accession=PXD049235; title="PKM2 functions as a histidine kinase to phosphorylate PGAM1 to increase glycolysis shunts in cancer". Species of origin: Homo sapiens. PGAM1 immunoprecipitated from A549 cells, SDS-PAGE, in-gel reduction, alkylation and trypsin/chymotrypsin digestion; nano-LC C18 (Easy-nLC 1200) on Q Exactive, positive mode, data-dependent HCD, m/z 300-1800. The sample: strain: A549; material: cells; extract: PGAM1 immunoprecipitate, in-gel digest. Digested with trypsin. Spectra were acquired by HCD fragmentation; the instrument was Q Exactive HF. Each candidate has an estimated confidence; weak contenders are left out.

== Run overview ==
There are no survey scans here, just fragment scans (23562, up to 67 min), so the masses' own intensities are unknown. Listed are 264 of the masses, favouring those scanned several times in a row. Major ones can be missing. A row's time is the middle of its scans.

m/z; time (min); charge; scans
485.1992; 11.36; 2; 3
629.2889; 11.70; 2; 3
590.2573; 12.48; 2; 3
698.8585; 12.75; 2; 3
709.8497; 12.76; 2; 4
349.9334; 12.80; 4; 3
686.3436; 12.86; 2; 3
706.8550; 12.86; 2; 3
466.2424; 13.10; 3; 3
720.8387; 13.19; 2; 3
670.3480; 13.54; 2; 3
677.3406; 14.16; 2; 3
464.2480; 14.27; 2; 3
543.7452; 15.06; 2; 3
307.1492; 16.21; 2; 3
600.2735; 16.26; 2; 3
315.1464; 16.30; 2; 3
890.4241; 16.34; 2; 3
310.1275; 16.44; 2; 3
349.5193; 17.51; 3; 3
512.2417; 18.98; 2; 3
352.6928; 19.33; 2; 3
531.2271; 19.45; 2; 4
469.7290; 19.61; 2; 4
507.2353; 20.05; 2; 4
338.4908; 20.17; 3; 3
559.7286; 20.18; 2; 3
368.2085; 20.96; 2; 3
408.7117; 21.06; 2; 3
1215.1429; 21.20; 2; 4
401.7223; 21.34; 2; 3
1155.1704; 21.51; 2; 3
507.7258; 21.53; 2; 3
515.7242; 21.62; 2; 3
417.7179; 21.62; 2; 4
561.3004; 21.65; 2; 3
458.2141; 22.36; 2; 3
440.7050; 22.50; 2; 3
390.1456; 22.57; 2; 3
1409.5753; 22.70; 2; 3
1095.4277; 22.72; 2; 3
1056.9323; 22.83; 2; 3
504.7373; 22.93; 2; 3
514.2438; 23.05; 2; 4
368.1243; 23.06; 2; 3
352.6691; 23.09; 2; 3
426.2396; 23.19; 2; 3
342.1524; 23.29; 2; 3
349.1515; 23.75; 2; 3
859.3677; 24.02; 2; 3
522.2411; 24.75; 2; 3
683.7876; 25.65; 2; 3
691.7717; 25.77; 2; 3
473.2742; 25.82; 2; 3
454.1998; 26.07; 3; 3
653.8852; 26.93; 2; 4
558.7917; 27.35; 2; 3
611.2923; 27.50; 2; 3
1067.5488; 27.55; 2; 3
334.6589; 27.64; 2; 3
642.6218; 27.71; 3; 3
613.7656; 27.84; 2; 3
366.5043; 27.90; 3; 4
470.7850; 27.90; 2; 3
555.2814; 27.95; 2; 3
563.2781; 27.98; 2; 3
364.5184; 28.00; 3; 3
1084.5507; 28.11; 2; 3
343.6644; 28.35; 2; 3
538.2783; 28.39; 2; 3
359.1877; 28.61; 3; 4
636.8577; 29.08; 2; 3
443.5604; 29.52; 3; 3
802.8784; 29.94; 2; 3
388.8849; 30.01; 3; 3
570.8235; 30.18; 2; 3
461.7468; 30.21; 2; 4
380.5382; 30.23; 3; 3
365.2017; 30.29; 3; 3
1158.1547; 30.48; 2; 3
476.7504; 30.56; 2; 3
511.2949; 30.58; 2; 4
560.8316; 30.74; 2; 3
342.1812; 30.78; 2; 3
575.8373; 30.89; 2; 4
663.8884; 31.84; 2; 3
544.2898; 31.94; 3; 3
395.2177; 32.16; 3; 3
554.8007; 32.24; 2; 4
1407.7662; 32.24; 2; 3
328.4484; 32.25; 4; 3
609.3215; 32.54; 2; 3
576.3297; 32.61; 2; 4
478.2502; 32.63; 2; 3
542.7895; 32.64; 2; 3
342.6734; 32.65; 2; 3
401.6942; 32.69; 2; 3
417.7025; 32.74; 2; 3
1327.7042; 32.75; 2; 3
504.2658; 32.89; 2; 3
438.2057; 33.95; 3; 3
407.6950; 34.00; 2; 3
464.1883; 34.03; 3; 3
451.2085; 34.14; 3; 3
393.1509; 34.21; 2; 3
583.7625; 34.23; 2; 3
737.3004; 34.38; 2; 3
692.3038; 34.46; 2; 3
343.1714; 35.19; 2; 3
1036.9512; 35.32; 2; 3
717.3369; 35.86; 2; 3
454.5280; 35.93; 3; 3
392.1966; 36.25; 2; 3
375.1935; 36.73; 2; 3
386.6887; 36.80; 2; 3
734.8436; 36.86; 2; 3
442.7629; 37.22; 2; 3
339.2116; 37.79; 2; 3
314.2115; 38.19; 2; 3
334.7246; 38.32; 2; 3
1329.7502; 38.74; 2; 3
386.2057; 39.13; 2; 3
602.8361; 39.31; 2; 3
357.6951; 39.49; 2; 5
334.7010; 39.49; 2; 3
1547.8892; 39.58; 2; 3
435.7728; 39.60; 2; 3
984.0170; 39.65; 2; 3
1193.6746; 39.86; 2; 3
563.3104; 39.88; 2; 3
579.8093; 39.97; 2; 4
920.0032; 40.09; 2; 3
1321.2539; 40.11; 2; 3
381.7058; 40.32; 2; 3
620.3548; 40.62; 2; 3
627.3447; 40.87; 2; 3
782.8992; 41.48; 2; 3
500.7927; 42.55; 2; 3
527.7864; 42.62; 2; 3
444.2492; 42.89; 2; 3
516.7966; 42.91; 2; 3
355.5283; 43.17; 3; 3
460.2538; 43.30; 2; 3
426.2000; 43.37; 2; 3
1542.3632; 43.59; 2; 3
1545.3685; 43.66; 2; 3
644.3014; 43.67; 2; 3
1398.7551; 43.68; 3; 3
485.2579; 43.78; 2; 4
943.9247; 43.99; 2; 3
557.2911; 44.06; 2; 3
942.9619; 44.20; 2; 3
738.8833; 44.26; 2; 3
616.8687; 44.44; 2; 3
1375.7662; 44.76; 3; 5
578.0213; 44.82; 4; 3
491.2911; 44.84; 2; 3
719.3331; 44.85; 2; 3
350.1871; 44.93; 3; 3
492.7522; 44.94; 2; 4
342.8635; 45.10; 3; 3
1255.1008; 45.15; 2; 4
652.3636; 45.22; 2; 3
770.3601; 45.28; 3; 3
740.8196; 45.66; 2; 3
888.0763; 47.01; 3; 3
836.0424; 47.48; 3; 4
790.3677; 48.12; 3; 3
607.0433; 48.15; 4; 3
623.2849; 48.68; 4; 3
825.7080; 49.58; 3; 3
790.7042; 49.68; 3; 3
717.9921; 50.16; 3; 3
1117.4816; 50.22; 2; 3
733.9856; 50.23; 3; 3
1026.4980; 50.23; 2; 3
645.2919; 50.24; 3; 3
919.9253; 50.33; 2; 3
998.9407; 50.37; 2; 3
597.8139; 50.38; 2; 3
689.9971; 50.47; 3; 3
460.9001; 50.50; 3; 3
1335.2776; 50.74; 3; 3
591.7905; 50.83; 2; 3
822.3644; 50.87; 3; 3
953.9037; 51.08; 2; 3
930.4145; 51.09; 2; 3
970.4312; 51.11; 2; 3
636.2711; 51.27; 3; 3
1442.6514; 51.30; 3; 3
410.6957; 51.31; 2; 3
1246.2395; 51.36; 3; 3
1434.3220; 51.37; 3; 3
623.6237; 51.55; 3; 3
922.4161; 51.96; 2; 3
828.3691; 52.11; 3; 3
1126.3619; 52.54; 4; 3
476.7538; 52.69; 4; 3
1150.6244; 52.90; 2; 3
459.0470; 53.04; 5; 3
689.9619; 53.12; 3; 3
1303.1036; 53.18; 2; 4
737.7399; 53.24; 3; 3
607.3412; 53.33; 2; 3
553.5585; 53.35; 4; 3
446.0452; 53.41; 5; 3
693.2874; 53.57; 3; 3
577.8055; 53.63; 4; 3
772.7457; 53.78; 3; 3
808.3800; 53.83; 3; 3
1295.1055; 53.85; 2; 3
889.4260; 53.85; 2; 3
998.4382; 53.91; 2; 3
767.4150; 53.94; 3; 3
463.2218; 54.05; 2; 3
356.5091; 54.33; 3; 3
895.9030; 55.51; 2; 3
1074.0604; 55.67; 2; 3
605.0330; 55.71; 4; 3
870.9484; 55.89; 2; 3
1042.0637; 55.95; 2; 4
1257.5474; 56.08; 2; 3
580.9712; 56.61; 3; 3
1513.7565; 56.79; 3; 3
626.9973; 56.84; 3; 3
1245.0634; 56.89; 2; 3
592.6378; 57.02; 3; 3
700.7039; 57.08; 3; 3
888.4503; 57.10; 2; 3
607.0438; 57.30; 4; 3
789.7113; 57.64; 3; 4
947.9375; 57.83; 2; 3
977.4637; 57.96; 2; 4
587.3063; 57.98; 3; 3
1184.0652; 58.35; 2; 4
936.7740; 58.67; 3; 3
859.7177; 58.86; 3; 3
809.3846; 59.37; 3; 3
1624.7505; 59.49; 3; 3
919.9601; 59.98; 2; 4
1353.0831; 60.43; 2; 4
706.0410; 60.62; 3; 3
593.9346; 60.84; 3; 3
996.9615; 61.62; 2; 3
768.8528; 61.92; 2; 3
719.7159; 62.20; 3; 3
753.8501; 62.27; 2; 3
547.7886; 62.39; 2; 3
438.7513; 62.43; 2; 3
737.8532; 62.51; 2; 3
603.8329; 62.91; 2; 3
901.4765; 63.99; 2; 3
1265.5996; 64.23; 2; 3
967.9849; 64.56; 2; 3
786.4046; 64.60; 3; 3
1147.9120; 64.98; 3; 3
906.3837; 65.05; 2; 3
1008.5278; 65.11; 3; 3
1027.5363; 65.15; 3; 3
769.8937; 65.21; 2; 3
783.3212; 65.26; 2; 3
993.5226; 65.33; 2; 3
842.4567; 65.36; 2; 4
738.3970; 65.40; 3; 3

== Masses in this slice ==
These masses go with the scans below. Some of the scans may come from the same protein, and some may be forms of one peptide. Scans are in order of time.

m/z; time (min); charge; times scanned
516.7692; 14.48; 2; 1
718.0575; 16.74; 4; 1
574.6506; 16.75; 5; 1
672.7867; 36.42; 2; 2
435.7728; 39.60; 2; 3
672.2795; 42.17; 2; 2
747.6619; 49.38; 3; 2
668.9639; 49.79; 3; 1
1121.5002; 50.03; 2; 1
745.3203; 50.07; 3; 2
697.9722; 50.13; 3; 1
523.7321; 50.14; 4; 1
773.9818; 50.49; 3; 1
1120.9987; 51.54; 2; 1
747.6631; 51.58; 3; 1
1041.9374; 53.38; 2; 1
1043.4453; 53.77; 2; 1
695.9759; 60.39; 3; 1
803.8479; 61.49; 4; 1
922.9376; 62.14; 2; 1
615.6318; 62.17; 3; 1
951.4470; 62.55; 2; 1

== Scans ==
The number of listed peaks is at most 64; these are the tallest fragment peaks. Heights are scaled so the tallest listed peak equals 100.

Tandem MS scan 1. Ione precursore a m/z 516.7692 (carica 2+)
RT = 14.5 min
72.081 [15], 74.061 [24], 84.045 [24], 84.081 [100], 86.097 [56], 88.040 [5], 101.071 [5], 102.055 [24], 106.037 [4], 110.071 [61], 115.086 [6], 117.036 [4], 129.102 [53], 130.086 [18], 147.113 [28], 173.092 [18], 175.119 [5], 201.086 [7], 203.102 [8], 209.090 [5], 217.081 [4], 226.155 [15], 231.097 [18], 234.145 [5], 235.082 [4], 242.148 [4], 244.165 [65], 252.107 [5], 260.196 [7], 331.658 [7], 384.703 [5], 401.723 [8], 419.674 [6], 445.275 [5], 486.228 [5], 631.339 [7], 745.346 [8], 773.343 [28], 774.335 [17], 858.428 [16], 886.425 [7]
Assignments:
ion	m/z
y1 +K	147.113
y2 +I	260.196
y6^2+	401.723
b2 +TE	231.097
b6	773.343
b7 +I	886.425
y1-H2O	129.102
y1-NH3	130.086
a1	74.061
a2	203.102
a6	745.346
a7	858.428
immonium E-H2O	84.045
immonium K-NH3	84.081
immonium L/I	86.097
immonium Q	101.071
immonium E	102.055
Call: TEEREQIK
Certainty: 0.50
Lower-ranked matches: something else (prob. 0.50)

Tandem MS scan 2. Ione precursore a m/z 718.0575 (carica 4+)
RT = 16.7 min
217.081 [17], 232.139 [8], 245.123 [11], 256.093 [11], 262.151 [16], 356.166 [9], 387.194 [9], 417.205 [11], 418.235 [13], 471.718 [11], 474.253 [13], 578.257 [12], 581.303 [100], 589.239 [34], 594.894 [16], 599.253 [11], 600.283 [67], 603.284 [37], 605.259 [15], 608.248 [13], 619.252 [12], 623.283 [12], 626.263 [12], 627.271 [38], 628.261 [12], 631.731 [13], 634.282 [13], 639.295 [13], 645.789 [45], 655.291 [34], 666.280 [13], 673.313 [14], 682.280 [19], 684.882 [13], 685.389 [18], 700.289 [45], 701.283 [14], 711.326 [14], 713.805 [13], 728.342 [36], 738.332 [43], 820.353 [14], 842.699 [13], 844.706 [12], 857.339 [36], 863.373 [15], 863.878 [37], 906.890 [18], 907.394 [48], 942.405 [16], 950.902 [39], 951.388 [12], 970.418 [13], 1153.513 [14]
Assignments:
ion	m/z
y2 +GR	232.139
y6	600.283
y7 +Q	728.342
y12	1153.513
y13^2+ +H	645.789
y15^2+ +GQ	738.332
y17^2+ +SY	863.373
y18^2+ +S	906.890
b2 +SE	217.081
b9	857.339
b10 +L	970.418
y7-NH3	711.326
y7-NH3^2+	356.166
b6-H2O	608.248
b20-NH3^2+	950.902
precursor-NH3^4+	713.805
Call: SEQHGSSSGLSSSYGQHGSGSHQSSGHGR
Certainty: 0.90
Protein: Hornerin (HRNR, Q86YZ3), a common contaminant

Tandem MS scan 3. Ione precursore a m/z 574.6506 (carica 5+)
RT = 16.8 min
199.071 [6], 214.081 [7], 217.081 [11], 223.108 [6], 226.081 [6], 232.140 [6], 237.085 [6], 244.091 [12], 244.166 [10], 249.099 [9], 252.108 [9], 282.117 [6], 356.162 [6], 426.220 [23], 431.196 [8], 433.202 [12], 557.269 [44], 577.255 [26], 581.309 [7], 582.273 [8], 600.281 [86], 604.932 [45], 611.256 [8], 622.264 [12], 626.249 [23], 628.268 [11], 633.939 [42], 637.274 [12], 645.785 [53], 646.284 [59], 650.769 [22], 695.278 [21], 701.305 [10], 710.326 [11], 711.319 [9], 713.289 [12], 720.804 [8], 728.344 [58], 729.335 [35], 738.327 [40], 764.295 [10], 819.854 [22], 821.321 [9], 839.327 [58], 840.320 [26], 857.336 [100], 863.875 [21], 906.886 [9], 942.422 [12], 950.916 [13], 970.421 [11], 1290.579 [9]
The same neutral mass as scan 2, at another charge and at about the same time. The peaks in common include that scan's b9, b10, y2, y6, y7, y13^2+, y15^2+ and y18^2+.
Assignments:
ion	m/z
y2 +GR	232.140
y4 +GH	426.220
y6 +SS	600.281
y7 +Q	728.344
y8^2+ +H	433.202
y12^2+	577.255
y13 +H	1290.579
y13^2+	645.785
y15^2+ +GQ	738.327
y16^2+ +Y	819.854
y18^2+ +SS	906.886
y18^3+	604.932
y19^3+ +S	633.939
b2 +SE	217.081
b6	626.249
b7 +S	713.289
b9 +SG	857.336
b10 +L	970.421
y6-H2O	582.273
y7-H2O	710.326
y7-NH3	711.319
y7-NH3^2+	356.162
y13-NH3^2+	637.274
y14-NH3^2+	701.305
b2-H2O	199.071
b7-H2O	695.278
b9-H2O	839.327
b9-NH3	840.320
a10	942.422
int(GHG)	252.108
int(HGS)	282.117
y13^2+ iso1	646.284
Call: SEQHGSSSGLSSSYGQHGSGSHQSSGHGR
Certainty: 0.99
Protein: Hornerin (HRNR, Q86YZ3), a common contaminant

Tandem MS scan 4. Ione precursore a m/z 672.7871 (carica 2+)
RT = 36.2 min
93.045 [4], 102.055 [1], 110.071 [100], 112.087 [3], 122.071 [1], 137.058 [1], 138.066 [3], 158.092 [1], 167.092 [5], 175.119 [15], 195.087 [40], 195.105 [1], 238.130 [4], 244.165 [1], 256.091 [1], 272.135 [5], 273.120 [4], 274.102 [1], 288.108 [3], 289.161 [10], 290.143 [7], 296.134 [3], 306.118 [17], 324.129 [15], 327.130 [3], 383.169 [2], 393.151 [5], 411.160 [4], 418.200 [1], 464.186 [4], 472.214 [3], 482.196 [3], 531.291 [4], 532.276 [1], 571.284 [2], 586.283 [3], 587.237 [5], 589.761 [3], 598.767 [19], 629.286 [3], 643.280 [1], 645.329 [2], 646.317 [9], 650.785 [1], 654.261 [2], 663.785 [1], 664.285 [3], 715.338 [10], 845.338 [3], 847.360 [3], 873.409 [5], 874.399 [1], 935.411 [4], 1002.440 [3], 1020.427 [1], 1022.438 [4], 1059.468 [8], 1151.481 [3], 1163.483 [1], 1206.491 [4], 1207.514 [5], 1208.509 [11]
Assignments:
ion	m/z
y1 +R	175.119
y2 +N	289.161
y3 +E	418.200
y4 +L	531.291
y5 +N(deam)	646.317
b2 +HG	195.087
b3 +E	324.129
b4 +S	411.160
y1-NH3	158.092
y2-NH3	272.135
y5-NH3	629.286
b3-H2O	306.118
b4-H2O	393.151
b10-H2O	1151.481
a2	167.092
a3	296.134
a4	383.169
precursor-NH3^2+	663.785
int(GES-H2O)	256.091
int(GES)	274.102
immonium E	102.055
immonium H	110.071
immonium R-NH3	112.087
precursor-NH3^2+ iso1	664.285
Call: HGESTWN(deam)LENR isolated at M+1
Certainty: 0.25
Lower-ranked matches: HGESTWN(deam)LEN(deam)R (prob. 0.10); HGESTWNLEN(deam)R isolated at M+1 (prob. 0.05); something else (prob. 0.60)
Protein: Probable phosphoglycerate mutase 4 (PGAM4, Q8N0Y7), if the peptide is right

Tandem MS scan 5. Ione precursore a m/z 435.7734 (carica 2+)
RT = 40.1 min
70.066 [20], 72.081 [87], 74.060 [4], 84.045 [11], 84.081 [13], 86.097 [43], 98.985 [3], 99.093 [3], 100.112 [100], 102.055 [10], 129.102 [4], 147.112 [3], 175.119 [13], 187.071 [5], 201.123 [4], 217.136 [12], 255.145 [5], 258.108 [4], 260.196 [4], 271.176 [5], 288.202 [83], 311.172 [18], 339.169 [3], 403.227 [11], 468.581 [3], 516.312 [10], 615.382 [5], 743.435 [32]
Assignments:
ion	m/z
y1 +R	175.119
y2 +L	288.202
y3 +D	403.227
y4 +I	516.312
y5 +V	615.382
y2-NH3	271.176
immonium V	72.081
immonium L/I	86.097
Call: AALVIDLR
Certainty: 0.99
Protein: Retinol-binding protein 3 (RBP3, P10745)

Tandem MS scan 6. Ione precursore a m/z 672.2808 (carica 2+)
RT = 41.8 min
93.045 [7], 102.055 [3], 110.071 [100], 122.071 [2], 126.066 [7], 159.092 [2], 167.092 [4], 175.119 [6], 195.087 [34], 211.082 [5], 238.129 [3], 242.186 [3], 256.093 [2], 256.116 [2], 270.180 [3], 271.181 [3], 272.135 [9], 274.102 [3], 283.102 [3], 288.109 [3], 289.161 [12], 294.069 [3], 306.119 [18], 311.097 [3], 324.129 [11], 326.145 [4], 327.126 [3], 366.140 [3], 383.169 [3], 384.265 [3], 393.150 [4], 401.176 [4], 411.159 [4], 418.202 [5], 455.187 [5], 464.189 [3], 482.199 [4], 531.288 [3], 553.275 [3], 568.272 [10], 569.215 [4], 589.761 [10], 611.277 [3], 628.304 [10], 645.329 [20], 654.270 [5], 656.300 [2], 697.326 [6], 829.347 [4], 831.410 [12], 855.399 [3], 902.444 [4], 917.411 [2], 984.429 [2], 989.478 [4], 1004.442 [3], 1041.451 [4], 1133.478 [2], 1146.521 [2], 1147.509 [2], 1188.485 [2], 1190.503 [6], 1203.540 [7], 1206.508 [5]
Assignments:
ion	m/z
y13	1206.508
b2 +HG	195.087
b4 +ST	383.169
b9	829.347
b13	1188.485
y3-NH3	324.129
y4-NH3	411.159
a2	167.092
immonium H	110.071
Call: HGSTSGQSSSSGQH
Certainty: 0.50
Lower-ranked matches: something else (prob. 0.50)
Protein: Hornerin (HRNR, Q86YZ3), a common contaminant, if the peptide is right

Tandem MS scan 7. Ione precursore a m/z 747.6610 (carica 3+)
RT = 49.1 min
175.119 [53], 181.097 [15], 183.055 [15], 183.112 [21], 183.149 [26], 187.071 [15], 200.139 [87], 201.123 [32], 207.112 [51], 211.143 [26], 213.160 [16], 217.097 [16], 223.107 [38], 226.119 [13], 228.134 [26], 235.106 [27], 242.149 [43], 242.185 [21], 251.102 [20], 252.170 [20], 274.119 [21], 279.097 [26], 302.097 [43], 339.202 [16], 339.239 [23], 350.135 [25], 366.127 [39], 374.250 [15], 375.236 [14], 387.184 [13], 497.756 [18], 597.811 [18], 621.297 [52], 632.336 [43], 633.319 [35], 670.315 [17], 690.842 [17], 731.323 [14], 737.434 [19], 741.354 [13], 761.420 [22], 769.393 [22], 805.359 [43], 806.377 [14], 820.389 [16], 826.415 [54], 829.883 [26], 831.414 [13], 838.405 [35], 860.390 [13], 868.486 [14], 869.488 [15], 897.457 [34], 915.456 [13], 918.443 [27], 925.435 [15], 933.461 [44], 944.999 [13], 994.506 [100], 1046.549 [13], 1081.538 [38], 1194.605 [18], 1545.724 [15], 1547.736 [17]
Assignments:
ion	m/z
y1 +R	175.119
y3 +AK	374.250
y5 +EE	632.336
y6 +H	769.393
y7 +G	826.415
y8 +A	897.457
y9 +P	994.506
y9^2+	497.756
y10 +S	1081.538
y11 +L	1194.605
y11^2+	597.811
y13^2+ +AD	690.842
y15^2+ +YD	829.883
b2 +FS	235.106
b2-H2O	217.097
a2	207.112
int(PAG)	226.119
int(DAD)	302.097
int(YDA)	350.135
int(ADLS)	387.184
Call: FSC(cam)WYDADLSPAGHEEAKR isolated at M+2
Certainty: 0.99
Protein: Probable phosphoglycerate mutase 4 (PGAM4, Q8N0Y7)

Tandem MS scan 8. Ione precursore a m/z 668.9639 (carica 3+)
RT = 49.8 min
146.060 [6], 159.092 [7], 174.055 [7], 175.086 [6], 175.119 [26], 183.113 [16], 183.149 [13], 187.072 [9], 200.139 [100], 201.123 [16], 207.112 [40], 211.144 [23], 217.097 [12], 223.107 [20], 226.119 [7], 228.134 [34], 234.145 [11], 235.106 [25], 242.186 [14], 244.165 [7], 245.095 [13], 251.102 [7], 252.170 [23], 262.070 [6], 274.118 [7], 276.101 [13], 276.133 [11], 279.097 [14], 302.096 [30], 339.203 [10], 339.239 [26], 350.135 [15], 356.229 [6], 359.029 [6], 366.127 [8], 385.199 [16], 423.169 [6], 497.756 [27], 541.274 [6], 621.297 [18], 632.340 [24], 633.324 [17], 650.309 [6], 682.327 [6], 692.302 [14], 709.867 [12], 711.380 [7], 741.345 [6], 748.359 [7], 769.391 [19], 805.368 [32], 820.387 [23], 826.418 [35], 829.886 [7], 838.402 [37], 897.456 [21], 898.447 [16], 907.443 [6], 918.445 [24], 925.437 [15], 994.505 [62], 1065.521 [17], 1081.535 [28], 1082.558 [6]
Assignments:
ion	m/z
y1 +R	175.119
y5	632.340
y6 +H	769.391
y6^2+	385.199
y7 +G	826.418
y8 +A	897.456
y9 +P	994.505
y9^2+	497.756
y10 +S	1081.535
y10^2+	541.274
y14^2+	748.359
y15^2+ +Y	829.886
y13-NH3^2+	682.327
int(PAG)	226.119
int(DAD)	302.096
int(YDA)	350.135
immonium W	159.092
Call: C(cam)WYDADLSPAGHEEAKR
Certainty: 0.99
Protein: Probable phosphoglycerate mutase 4 (PGAM4, Q8N0Y7)

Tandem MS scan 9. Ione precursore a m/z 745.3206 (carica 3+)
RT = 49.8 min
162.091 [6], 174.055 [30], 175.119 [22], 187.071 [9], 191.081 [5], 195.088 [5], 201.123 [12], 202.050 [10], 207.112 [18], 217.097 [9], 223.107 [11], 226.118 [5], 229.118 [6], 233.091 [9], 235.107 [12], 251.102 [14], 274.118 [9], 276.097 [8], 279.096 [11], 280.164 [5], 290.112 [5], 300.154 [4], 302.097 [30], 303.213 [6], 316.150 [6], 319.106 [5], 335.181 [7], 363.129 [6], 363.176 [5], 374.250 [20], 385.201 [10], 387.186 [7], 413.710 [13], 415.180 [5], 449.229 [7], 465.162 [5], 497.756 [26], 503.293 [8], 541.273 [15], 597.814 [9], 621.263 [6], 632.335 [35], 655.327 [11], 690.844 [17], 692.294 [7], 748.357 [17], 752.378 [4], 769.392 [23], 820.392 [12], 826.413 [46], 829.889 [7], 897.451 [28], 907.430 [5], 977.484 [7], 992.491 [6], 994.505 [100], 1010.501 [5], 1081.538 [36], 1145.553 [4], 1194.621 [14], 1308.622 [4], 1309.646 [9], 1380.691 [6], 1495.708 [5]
Assignments: no assignments
Call: no peptide assigned

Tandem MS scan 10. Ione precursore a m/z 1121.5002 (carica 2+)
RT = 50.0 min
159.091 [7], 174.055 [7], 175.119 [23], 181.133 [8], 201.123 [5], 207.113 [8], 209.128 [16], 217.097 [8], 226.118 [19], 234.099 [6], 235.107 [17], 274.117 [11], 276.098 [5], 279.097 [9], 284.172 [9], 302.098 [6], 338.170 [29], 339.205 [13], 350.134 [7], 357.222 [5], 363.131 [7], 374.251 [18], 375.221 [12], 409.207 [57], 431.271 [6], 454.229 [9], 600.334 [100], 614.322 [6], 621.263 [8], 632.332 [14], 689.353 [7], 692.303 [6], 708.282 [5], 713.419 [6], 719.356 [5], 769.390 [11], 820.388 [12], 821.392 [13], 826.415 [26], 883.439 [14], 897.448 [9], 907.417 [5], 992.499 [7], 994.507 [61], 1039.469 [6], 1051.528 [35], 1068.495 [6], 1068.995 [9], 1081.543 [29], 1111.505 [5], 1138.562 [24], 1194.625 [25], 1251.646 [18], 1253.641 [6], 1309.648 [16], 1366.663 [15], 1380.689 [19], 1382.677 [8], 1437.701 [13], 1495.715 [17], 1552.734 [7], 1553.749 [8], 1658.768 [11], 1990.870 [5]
Assignments:
ion	m/z
y1 +R	175.119
y3 +AK	374.251
y5 +EE	632.332
y6 +H	769.390
y7 +G	826.415
y8 +A	897.448
y9 +P	994.507
y10 +S	1081.543
y11 +L	1194.625
y12 +D	1309.648
y13 +A	1380.689
y14 +D	1495.715
y15 +Y	1658.768
b2 +FS	235.107
y3-NH3	357.222
y5-H2O	614.322
y15-NH3^2+	821.392
b2-H2O	217.097
a2	207.113
int(PAG)	226.118
int(DAD)	302.098
int(YDA)	350.134
int(PAGHEE)	621.263
immonium W	159.091
Call: FSC(cam)WYDADLSPAGHEEAKR isolated at M+3
Certainty: 0.99
Protein: Probable phosphoglycerate mutase 4 (PGAM4, Q8N0Y7)

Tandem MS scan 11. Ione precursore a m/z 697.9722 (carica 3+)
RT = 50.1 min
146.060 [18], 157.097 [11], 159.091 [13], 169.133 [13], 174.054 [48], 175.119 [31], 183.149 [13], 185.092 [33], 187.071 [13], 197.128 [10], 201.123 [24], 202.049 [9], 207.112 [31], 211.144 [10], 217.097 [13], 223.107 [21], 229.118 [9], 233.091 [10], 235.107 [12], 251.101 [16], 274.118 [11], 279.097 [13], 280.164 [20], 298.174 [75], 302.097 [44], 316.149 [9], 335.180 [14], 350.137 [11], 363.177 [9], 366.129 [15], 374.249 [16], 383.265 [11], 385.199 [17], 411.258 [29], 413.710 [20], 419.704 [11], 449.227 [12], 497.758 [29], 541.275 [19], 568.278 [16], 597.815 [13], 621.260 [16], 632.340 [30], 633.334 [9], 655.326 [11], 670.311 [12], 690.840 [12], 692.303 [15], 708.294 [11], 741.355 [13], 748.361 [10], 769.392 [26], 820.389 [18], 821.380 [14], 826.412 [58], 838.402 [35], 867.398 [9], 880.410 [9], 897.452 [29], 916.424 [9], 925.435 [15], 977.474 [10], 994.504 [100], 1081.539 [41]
Against scan 8, the neutral mass is about 87.02 Da heavier. Shared peaks include scan 8's y6^2+, y7, y8, y9, y9^2+, y10, y10^2+ and y14^2+.
Assignments:
ion	m/z
y1 +R	175.119
y3 +AK	374.249
y5 +EE	632.340
y6 +H	769.392
y6^2+	385.199
y7 +G	826.412
y7^2+	413.710
y8 +A	897.452
y8^2+	449.227
y9 +P	994.504
y9^2+	497.758
y10 +S	1081.539
y10^2+	541.275
y11^2+ +L	597.815
y12^2+ +D	655.326
y13^2+ +A	690.840
y14^2+ +D	748.361
y8-NH3	880.410
y9-NH3	977.474
y15-NH3^2+	821.380
precursor-NH3^3+	692.303
int(SP-CO)	157.097
int(SP)	185.092
int(DA)	187.071
int(LS)	201.123
int(DL)	229.118
int(YD-CO)	251.101
int(YD)	279.097
int(LSP-H2O)	280.164
int(LSP)	298.174
int(DAD)	302.097
int(DLS)	316.149
int(PAGH)	363.177
int(PAGHEE)	621.260
immonium W	159.091
Call: SC(cam)WYDADLSPAGHEEAKR
Certainty: 0.98
Protein: Probable phosphoglycerate mutase 4 (PGAM4, Q8N0Y7)

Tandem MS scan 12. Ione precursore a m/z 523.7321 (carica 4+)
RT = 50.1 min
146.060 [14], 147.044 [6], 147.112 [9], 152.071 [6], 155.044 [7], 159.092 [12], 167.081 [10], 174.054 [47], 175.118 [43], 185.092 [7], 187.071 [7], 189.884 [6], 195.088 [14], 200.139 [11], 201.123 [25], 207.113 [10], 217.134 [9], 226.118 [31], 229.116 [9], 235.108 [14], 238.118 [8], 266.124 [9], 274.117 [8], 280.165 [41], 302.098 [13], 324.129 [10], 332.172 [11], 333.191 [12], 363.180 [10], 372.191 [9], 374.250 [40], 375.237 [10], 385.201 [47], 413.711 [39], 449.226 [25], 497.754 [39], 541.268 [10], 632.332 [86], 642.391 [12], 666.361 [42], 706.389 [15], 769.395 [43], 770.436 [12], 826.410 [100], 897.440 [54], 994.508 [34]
The same neutral mass as scan 11, at another charge and at about the same time. Shared peaks include that scan's y6^2+, y7, y7^2+, y8, y8^2+, y9, y9^2+ and y10^2+.
Assignments:
ion	m/z
y1 +R	175.118
y3 +AK	374.250
y5 +EE	632.332
y6 +H	769.395
y6^2+	385.201
y7 +G	826.410
y7^2+	413.711
y8 +A	897.440
y8^2+	449.226
y9 +P	994.508
y9^2+	497.754
y9^3+	332.172
y10^2+ +S	541.268
int(SP-H2O)	167.081
int(SP)	185.092
int(DA)	187.071
int(GH)	195.088
int(AK)	200.139
int(LS)	201.123
int(PAG)	226.118
int(DL)	229.116
int(AGH)	266.124
int(DAD)	302.098
int(GHE)	324.129
immonium W	159.092
Call: SC(cam)WYDADLSPAGHEEAKR
Certainty: 0.90
Protein: Probable phosphoglycerate mutase 4 (PGAM4, Q8N0Y7)

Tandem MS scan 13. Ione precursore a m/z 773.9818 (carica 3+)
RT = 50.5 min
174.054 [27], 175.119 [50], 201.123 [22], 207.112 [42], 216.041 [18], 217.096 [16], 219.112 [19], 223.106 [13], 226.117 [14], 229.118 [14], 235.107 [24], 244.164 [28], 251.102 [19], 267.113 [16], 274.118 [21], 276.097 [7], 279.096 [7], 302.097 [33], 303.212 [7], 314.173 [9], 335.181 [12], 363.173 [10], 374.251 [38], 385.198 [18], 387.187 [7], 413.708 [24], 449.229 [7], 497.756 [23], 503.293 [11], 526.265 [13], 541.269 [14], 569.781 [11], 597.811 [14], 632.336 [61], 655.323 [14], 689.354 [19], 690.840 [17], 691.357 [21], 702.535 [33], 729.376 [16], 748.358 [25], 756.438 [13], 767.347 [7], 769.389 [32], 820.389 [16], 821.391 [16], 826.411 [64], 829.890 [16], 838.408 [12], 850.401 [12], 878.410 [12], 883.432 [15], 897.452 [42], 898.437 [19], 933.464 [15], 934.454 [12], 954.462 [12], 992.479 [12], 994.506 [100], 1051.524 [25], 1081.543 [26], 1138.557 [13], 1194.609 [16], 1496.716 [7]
Assignments:
ion	m/z
y1 +R	175.119
y2 +K	303.212
y3 +A	374.251
y4 +E	503.293
y5 +E	632.336
y6 +H	769.389
y6^2+	385.198
y7 +G	826.411
y7^2+	413.708
y8 +A	897.452
y8^2+	449.229
y9 +P	994.506
y9^2+	497.756
y10 +S	1081.543
y10^2+	541.269
y11 +L	1194.609
y11^2+	597.811
y12^2+ +D	655.323
y13^2+ +A	690.840
y14^2+ +D	748.358
y15^2+ +Y	829.890
y15-NH3^2+	821.391
b2-H3PO4	217.096
int(LS)	201.123
int(PAG)	226.117
int(DL)	229.118
int(YD-CO)	251.102
int(YD)	279.096
int(DAD)	302.097
int(ADLS)	387.187
Call: FS(ph)C(cam)WYDADLSPAGHEEAKR isolated at M+1
Certainty: 0.95
Lower-ranked matches: FSC(cam)WY(ph)DADLSPAGHEEAKR isolated at M+1 (prob. 0.05)
Protein: Probable phosphoglycerate mutase 4 (PGAM4, Q8N0Y7)

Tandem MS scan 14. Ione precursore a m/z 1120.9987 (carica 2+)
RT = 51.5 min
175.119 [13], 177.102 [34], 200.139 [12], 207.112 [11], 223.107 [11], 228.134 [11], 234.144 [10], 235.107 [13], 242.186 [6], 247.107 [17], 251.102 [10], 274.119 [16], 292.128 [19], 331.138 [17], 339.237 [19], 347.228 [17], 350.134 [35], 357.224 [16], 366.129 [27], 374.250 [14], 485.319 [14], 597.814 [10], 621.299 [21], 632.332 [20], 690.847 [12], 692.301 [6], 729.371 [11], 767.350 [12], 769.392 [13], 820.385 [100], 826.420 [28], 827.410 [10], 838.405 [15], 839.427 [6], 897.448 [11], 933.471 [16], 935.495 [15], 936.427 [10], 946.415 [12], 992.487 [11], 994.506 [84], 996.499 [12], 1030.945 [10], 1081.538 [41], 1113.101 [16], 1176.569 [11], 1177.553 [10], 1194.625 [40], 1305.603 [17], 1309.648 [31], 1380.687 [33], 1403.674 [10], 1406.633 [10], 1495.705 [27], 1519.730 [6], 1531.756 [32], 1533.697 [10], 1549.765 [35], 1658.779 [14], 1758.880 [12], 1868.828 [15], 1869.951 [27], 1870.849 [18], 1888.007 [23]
Assignments:
ion	m/z
y1 +R	175.119
y3 +AK	374.250
y5 +EE	632.332
y6 +H	769.392
y7 +G	826.420
y8 +A	897.448
y9 +P	994.506
y10 +S	1081.538
y11 +L	1194.625
y11^2+	597.814
y12 +D	1309.648
y13 +A	1380.687
y13^2+	690.847
y14 +D	1495.705
y15 +Y	1658.779
b2 +FS	235.107
y3-NH3	357.224
a2	207.112
int(YDA)	350.134
Call: FSC(cam)WYDADLSPAGHEEAKR isolated at M+2
Certainty: 0.99
Protein: Probable phosphoglycerate mutase 4 (PGAM4, Q8N0Y7)

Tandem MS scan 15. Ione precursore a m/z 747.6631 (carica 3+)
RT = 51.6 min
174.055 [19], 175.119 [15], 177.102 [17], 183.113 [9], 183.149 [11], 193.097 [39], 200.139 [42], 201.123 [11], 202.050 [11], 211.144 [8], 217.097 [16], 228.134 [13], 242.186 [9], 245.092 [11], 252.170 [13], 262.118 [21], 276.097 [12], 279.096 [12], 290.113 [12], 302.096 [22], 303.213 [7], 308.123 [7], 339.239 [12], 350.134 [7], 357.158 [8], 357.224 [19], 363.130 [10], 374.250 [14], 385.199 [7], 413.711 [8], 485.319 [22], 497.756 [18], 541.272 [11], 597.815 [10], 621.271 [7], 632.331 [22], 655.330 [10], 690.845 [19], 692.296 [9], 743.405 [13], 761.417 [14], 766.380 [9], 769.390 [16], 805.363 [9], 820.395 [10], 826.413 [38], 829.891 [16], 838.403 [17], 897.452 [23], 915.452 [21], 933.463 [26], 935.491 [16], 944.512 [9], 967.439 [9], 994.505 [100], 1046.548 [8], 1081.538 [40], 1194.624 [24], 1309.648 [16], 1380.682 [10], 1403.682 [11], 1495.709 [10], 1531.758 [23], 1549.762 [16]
Assignments:
ion	m/z
y1 +R	175.119
y2 +K	303.213
y3 +A	374.250
y5 +EE	632.331
y6 +H	769.390
y6^2+	385.199
y7 +G	826.413
y7^2+	413.711
y8 +A	897.452
y9 +P	994.505
y9^2+	497.756
y10 +S	1081.538
y10^2+	541.272
y11 +L	1194.624
y11^2+	597.815
y12 +D	1309.648
y12^2+	655.330
y13 +A	1380.682
y13^2+	690.845
y14 +D	1495.709
y15^2+ +Y	829.891
y3-NH3	357.224
b2-H2O	217.097
int(LS-H2O)	183.113
int(AK)	200.139
int(LS)	201.123
int(YD)	279.096
int(DAD)	302.096
int(YDA)	350.134
Call: FSC(cam)WYDADLSPAGHEEAKR isolated at M+2
Certainty: 0.99
Protein: Probable phosphoglycerate mutase 4 (PGAM4, Q8N0Y7)

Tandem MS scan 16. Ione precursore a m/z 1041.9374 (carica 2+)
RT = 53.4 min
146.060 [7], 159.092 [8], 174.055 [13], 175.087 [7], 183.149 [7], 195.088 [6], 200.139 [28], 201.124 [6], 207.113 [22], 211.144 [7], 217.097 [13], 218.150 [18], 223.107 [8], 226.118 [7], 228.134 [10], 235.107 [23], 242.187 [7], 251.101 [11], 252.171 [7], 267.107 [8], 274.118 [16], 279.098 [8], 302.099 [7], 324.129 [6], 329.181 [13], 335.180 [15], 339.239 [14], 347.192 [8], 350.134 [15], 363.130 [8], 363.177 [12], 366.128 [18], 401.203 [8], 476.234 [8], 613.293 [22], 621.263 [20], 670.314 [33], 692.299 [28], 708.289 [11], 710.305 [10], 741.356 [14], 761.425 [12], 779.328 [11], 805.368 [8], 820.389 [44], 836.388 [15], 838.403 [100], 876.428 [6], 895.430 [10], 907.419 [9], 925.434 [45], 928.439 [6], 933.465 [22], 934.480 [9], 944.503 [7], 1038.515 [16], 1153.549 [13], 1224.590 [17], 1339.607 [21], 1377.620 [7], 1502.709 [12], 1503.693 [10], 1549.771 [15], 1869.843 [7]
Assignments:
ion	m/z
y2 +AK	218.150
y3 +E	347.192
y4 +E	476.234
y5 +H	613.293
y6 +G	670.314
y7 +A	741.356
y8 +P	838.403
y9 +S	925.434
y10 +L	1038.515
y11 +D	1153.549
y12 +A	1224.590
y13 +D	1339.607
b2 +FS	235.107
y2-H2O	200.139
y2-NH3	201.124
y3-H2O	329.181
y8-H2O	820.389
y9-H2O	907.419
b2-H2O	217.097
a2	207.113
int(GH)	195.088
int(PAG)	226.118
int(YD-CO)	251.101
int(HE)	267.107
int(YD)	279.098
int(DAD)	302.099
int(GHE)	324.129
int(YDA)	350.134
int(PAGH)	363.177
int(PAGHEE)	621.263
immonium W	159.092
Call: FSC(cam)WYDADLSPAGHEEAK
Certainty: 0.99
Protein: Probable phosphoglycerate mutase 4 (PGAM4, Q8N0Y7)

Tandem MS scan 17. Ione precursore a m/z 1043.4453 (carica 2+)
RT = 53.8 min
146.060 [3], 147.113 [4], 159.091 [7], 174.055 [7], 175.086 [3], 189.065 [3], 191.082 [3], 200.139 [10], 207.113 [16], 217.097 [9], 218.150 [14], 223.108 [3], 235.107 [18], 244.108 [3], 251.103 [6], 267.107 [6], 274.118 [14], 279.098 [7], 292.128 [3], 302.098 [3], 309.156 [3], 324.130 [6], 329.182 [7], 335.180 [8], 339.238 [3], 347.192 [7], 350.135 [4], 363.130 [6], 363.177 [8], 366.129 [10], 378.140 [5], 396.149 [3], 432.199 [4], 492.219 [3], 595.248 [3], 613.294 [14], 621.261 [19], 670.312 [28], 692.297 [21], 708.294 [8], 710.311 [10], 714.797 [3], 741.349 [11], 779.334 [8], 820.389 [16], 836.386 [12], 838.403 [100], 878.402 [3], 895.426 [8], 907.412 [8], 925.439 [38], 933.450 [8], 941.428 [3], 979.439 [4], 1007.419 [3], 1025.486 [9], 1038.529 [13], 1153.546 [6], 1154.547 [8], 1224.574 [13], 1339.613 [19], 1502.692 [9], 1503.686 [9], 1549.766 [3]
Assignments:
ion	m/z
y1 +K	147.113
y2 +A	218.150
y3 +E	347.192
y5 +HE	613.294
y6 +G	670.312
y7 +A	741.349
y8 +P	838.403
y9 +S	925.439
y10 +L	1038.529
y11 +D	1153.546
y12 +A	1224.574
y13 +D	1339.613
y14 +Y	1502.692
b2 +FS	235.107
y2-H2O	200.139
y3-H2O	329.182
y8-H2O	820.389
y9-H2O	907.412
b2-H2O	217.097
a2	207.113
int(YD-CO)	251.103
int(HE)	267.107
int(YD)	279.098
int(DAD)	302.098
int(GHE)	324.130
int(YDA)	350.135
int(PAGH)	363.177
int(HEE-H2O)	378.140
int(HEE)	396.149
int(PAGHE)	492.219
int(PAGHEE)	621.261
immonium W	159.091
y11 iso1	1154.547
y14 iso1	1503.686
Call: FSC(cam)WYDADLSPAGHEEAK isolated at M+3
Certainty: 0.99
Protein: Probable phosphoglycerate mutase 4 (PGAM4, Q8N0Y7)

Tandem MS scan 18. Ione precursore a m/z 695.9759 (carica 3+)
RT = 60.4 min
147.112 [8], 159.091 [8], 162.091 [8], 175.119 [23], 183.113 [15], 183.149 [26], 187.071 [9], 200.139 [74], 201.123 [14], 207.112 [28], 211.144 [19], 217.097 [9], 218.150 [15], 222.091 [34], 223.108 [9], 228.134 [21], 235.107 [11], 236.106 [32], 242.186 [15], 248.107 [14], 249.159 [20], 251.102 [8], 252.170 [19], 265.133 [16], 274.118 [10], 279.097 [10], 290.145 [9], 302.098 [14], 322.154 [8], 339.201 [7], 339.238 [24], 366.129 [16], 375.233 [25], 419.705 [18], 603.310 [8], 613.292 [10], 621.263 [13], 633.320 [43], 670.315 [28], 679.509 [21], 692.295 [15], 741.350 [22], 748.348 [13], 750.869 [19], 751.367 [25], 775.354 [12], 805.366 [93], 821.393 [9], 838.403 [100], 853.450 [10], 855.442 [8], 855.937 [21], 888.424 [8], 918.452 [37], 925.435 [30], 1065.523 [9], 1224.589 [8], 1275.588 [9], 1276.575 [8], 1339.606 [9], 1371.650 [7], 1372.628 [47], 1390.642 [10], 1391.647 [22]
Assignments:
ion	m/z
y1 +K	147.112
y2 +A	218.150
y5 +HEE	613.292
y6 +G	670.315
y7 +A	741.350
y8 +P	838.403
y8^2+	419.705
y9 +S	925.435
y12 +ADL	1224.589
y13 +D	1339.606
b2 +FS	235.107
y2-H2O	200.139
y2-NH3	201.123
b2-H2O	217.097
a2	207.112
int(DAD)	302.098
int(PAGHEE)	621.263
immonium W	159.091
Call: FSC(cam)WYDADLSPAGHEEAK isolated at M+3
Certainty: 0.90
Protein: Probable phosphoglycerate mutase 4 (PGAM4, Q8N0Y7)

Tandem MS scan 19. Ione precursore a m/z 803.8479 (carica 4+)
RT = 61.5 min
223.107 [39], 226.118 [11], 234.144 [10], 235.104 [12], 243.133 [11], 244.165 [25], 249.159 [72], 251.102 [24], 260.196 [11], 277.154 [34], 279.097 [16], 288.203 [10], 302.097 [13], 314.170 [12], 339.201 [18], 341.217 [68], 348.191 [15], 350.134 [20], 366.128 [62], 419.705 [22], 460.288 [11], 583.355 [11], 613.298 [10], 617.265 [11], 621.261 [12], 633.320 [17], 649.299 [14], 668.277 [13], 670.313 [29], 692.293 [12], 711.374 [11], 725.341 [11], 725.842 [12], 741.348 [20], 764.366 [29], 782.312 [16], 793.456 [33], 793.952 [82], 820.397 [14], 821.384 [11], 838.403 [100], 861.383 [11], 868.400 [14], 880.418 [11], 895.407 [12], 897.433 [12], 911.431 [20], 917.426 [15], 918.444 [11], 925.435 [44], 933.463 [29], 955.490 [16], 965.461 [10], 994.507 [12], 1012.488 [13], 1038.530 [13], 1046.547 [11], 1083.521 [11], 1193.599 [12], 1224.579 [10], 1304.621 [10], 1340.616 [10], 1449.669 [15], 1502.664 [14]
Against scan 16, this peptide measures about 1129.50 Da heavier. The peaks in common include scan 16's y5, y6, y7, y8, y9, y10 and y12.
Assignments:
ion	m/z
y5	613.298
y6 +G	670.313
y7 +A	741.348
y8 +P	838.403
y8^2+	419.705
y9 +S	925.435
y10 +L	1038.530
y12 +AD	1224.579
y14 +YD	1502.664
y8-H2O	820.397
y8-NH3	821.384
int(PAG)	226.118
int(DAD)	302.097
int(YDA)	350.134
int(PAGHEE)	621.261
Call: ESTWNLENRFSC(cam)WYDADLSPAGHEEAK
Certainty: 0.90
Protein: Probable phosphoglycerate mutase 4 (PGAM4, Q8N0Y7)

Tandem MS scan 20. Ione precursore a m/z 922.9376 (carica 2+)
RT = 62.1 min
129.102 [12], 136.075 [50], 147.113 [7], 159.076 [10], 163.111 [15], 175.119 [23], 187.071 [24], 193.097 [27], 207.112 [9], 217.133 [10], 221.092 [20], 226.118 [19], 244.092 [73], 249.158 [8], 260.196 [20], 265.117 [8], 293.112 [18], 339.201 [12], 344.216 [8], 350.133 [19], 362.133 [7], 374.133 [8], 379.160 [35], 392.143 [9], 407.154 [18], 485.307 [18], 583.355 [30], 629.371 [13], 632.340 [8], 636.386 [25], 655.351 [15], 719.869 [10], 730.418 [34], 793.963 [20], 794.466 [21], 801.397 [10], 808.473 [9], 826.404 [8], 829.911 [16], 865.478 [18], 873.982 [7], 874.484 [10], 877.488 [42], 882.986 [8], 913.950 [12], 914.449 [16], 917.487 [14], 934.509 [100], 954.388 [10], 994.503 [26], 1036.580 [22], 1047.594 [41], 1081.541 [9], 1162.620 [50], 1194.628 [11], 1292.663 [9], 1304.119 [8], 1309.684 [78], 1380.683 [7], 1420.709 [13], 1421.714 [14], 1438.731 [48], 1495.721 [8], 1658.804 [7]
Assignments:
ion	m/z
y1 +R	175.119
y8	934.509
y9 +I	1047.594
y10 +D	1162.620
y11 +F	1309.684
y11^2+	655.351
y12 +E	1438.731
y12^2+	719.869
y13^2+ +Y	801.397
y14 +G	1658.804
y14^2+	829.911
b2 +DA	187.071
b3 +G	244.092
b4 +Y	407.154
y8-NH3	917.487
y11-NH3	1292.663
y12-H2O	1420.709
y12-NH3	1421.714
a2	159.076
a4	379.160
int(GY-CO)	193.097
int(GY)	221.092
int(YE-CO)	265.117
int(YE)	293.112
int(GYE)	350.133
int(EFD-H2O)	374.133
int(EFD)	392.143
immonium Y	136.075
Call: DAGYEFDICLTSVQKR
Certainty: 0.99
Protein: Probable phosphoglycerate mutase 4 (PGAM4, Q8N0Y7)

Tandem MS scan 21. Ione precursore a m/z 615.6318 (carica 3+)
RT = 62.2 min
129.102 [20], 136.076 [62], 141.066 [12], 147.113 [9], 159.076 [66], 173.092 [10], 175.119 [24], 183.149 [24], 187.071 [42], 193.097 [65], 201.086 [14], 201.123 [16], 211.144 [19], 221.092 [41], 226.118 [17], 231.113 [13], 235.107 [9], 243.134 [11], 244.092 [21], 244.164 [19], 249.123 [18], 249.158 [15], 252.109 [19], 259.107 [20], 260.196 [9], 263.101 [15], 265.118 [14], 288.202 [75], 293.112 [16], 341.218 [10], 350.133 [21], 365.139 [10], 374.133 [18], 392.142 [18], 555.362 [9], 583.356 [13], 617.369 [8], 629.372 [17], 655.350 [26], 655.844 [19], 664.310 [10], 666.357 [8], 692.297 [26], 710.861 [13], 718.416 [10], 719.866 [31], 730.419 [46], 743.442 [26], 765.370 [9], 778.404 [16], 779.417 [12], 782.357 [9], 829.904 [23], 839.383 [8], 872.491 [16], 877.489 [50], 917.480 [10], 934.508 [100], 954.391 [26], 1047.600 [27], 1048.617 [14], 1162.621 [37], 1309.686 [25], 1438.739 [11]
The same neutral mass as scan 20, at another charge and at about the same time. Recurring here: that scan's y8, y9, y10, y11, y11^2+, y12, y12^2+ and y14^2+.
Assignments:
ion	m/z
y1 +R	175.119
y5	617.369
y6 +T	718.416
y8 +CL	934.508
y9 +I	1047.600
y10 +D	1162.621
y11 +F	1309.686
y11^2+	655.350
y12 +E	1438.739
y12^2+	719.866
y14^2+ +GY	829.904
b2 +DA	187.071
b3 +G	244.092
y8-NH3	917.480
y12-H2O^2+	710.861
a2	159.076
int(GYE)	350.133
int(EFD-H2O)	374.133
int(EFD)	392.142
immonium Y	136.076
Call: DAGYEFDICLTSVQKR
Certainty: 0.99
Protein: Probable phosphoglycerate mutase 4 (PGAM4, Q8N0Y7)

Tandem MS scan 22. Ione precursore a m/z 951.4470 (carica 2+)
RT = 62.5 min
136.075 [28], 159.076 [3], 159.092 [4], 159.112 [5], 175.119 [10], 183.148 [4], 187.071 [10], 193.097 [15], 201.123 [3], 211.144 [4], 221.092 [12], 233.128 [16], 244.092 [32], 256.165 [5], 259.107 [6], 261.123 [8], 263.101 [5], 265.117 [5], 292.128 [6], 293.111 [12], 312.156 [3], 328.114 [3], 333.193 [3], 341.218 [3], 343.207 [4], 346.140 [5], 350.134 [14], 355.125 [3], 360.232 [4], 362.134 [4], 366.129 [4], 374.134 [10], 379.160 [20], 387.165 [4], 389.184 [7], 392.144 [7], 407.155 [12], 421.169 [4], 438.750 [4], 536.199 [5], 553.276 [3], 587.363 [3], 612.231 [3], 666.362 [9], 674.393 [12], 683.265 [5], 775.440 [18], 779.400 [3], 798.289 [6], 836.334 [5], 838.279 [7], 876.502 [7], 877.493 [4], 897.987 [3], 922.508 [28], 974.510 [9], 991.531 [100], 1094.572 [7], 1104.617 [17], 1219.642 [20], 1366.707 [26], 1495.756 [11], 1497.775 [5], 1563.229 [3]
Relative to scan 21, this peptide measures about 57.01 Da heavier. Shared peaks include scan 21's b2, b3 and y1. Shifted by that mass: that scan's y8 to 991.531, y9 to 1104.617, y10 to 1219.642, y11 to 1366.707, y12 to 1495.756.
Assignments:
ion	m/z
y1 +R	175.119
y8	991.531
y9 +I	1104.617
y10 +D	1219.642
y11 +F	1366.707
y12 +E	1495.756
b2 +DA	187.071
b3 +G	244.092
b4 +Y	407.155
b5 +E	536.199
b6 +F	683.265
b7 +D	798.289
y8-NH3	974.510
a2	159.076
a4	379.160
int(GY-CO)	193.097
int(GY)	221.092
int(FD)	263.101
int(YE-CO)	265.117
int(AGY)	292.128
int(YE)	293.111
int(GYE)	350.134
int(EFD-H2O)	374.134
int(EFD)	392.144
int(AGYE)	421.169
immonium Y	136.075
Call: DAGYEFDIC(cam)LTSVQKR
Certainty: 0.99
Protein: Probable phosphoglycerate mutase 4 (PGAM4, Q8N0Y7)

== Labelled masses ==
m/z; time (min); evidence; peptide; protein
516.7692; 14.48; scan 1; TEEREQIK (only a guess); -
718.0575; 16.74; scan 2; SEQHGSSSGLSSSYGQHGSGSHQSSGHGR; HRNR, a contaminant
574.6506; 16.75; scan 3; SEQHGSSSGLSSSYGQHGSGSHQSSGHGR; HRNR, a contaminant
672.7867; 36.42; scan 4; HGESTWN(deam)LENR isolated at M+1 (only a guess); PGAM4, if the peptide is right
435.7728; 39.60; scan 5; AALVIDLR; RBP3
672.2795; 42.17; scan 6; HGSTSGQSSSSGQH (uncertain); HRNR, a contaminant, if the peptide is right
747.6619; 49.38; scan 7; FSC(cam)WYDADLSPAGHEEAKR isolated at M+2; PGAM4
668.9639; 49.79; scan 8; C(cam)WYDADLSPAGHEEAKR; PGAM4
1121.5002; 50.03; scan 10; FSC(cam)WYDADLSPAGHEEAKR isolated at M+3; PGAM4
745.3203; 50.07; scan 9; unknown; -
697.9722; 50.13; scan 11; SC(cam)WYDADLSPAGHEEAKR; PGAM4
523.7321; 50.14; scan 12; SC(cam)WYDADLSPAGHEEAKR; PGAM4
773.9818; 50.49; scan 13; FS(ph)C(cam)WYDADLSPAGHEEAKR isolated at M+1 (site uncertain); PGAM4
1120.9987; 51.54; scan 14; FSC(cam)WYDADLSPAGHEEAKR isolated at M+2; PGAM4
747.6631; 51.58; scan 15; FSC(cam)WYDADLSPAGHEEAKR isolated at M+2; PGAM4
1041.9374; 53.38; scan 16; FSC(cam)WYDADLSPAGHEEAK; PGAM4
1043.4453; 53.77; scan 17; FSC(cam)WYDADLSPAGHEEAK isolated at M+3; PGAM4
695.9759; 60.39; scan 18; FSC(cam)WYDADLSPAGHEEAK isolated at M+3; PGAM4
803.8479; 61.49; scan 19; ESTWNLENRFSC(cam)WYDADLSPAGHEEAK; PGAM4
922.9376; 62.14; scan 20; DAGYEFDICLTSVQKR; PGAM4
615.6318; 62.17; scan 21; DAGYEFDICLTSVQKR; PGAM4
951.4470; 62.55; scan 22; DAGYEFDIC(cam)LTSVQKR; PGAM4

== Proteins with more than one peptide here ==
- Scans 7, 8, 10, 11, 12, 13, 14, 15, 16, 17, 18, 19, 20, 21 and 22: 6 peptides of Probable phosphoglycerate mutase 4 (PGAM4, Q8N0Y7). These scans cover residues 13-40 and 47-62 of its 254 residues. Scan 4 may belong here too.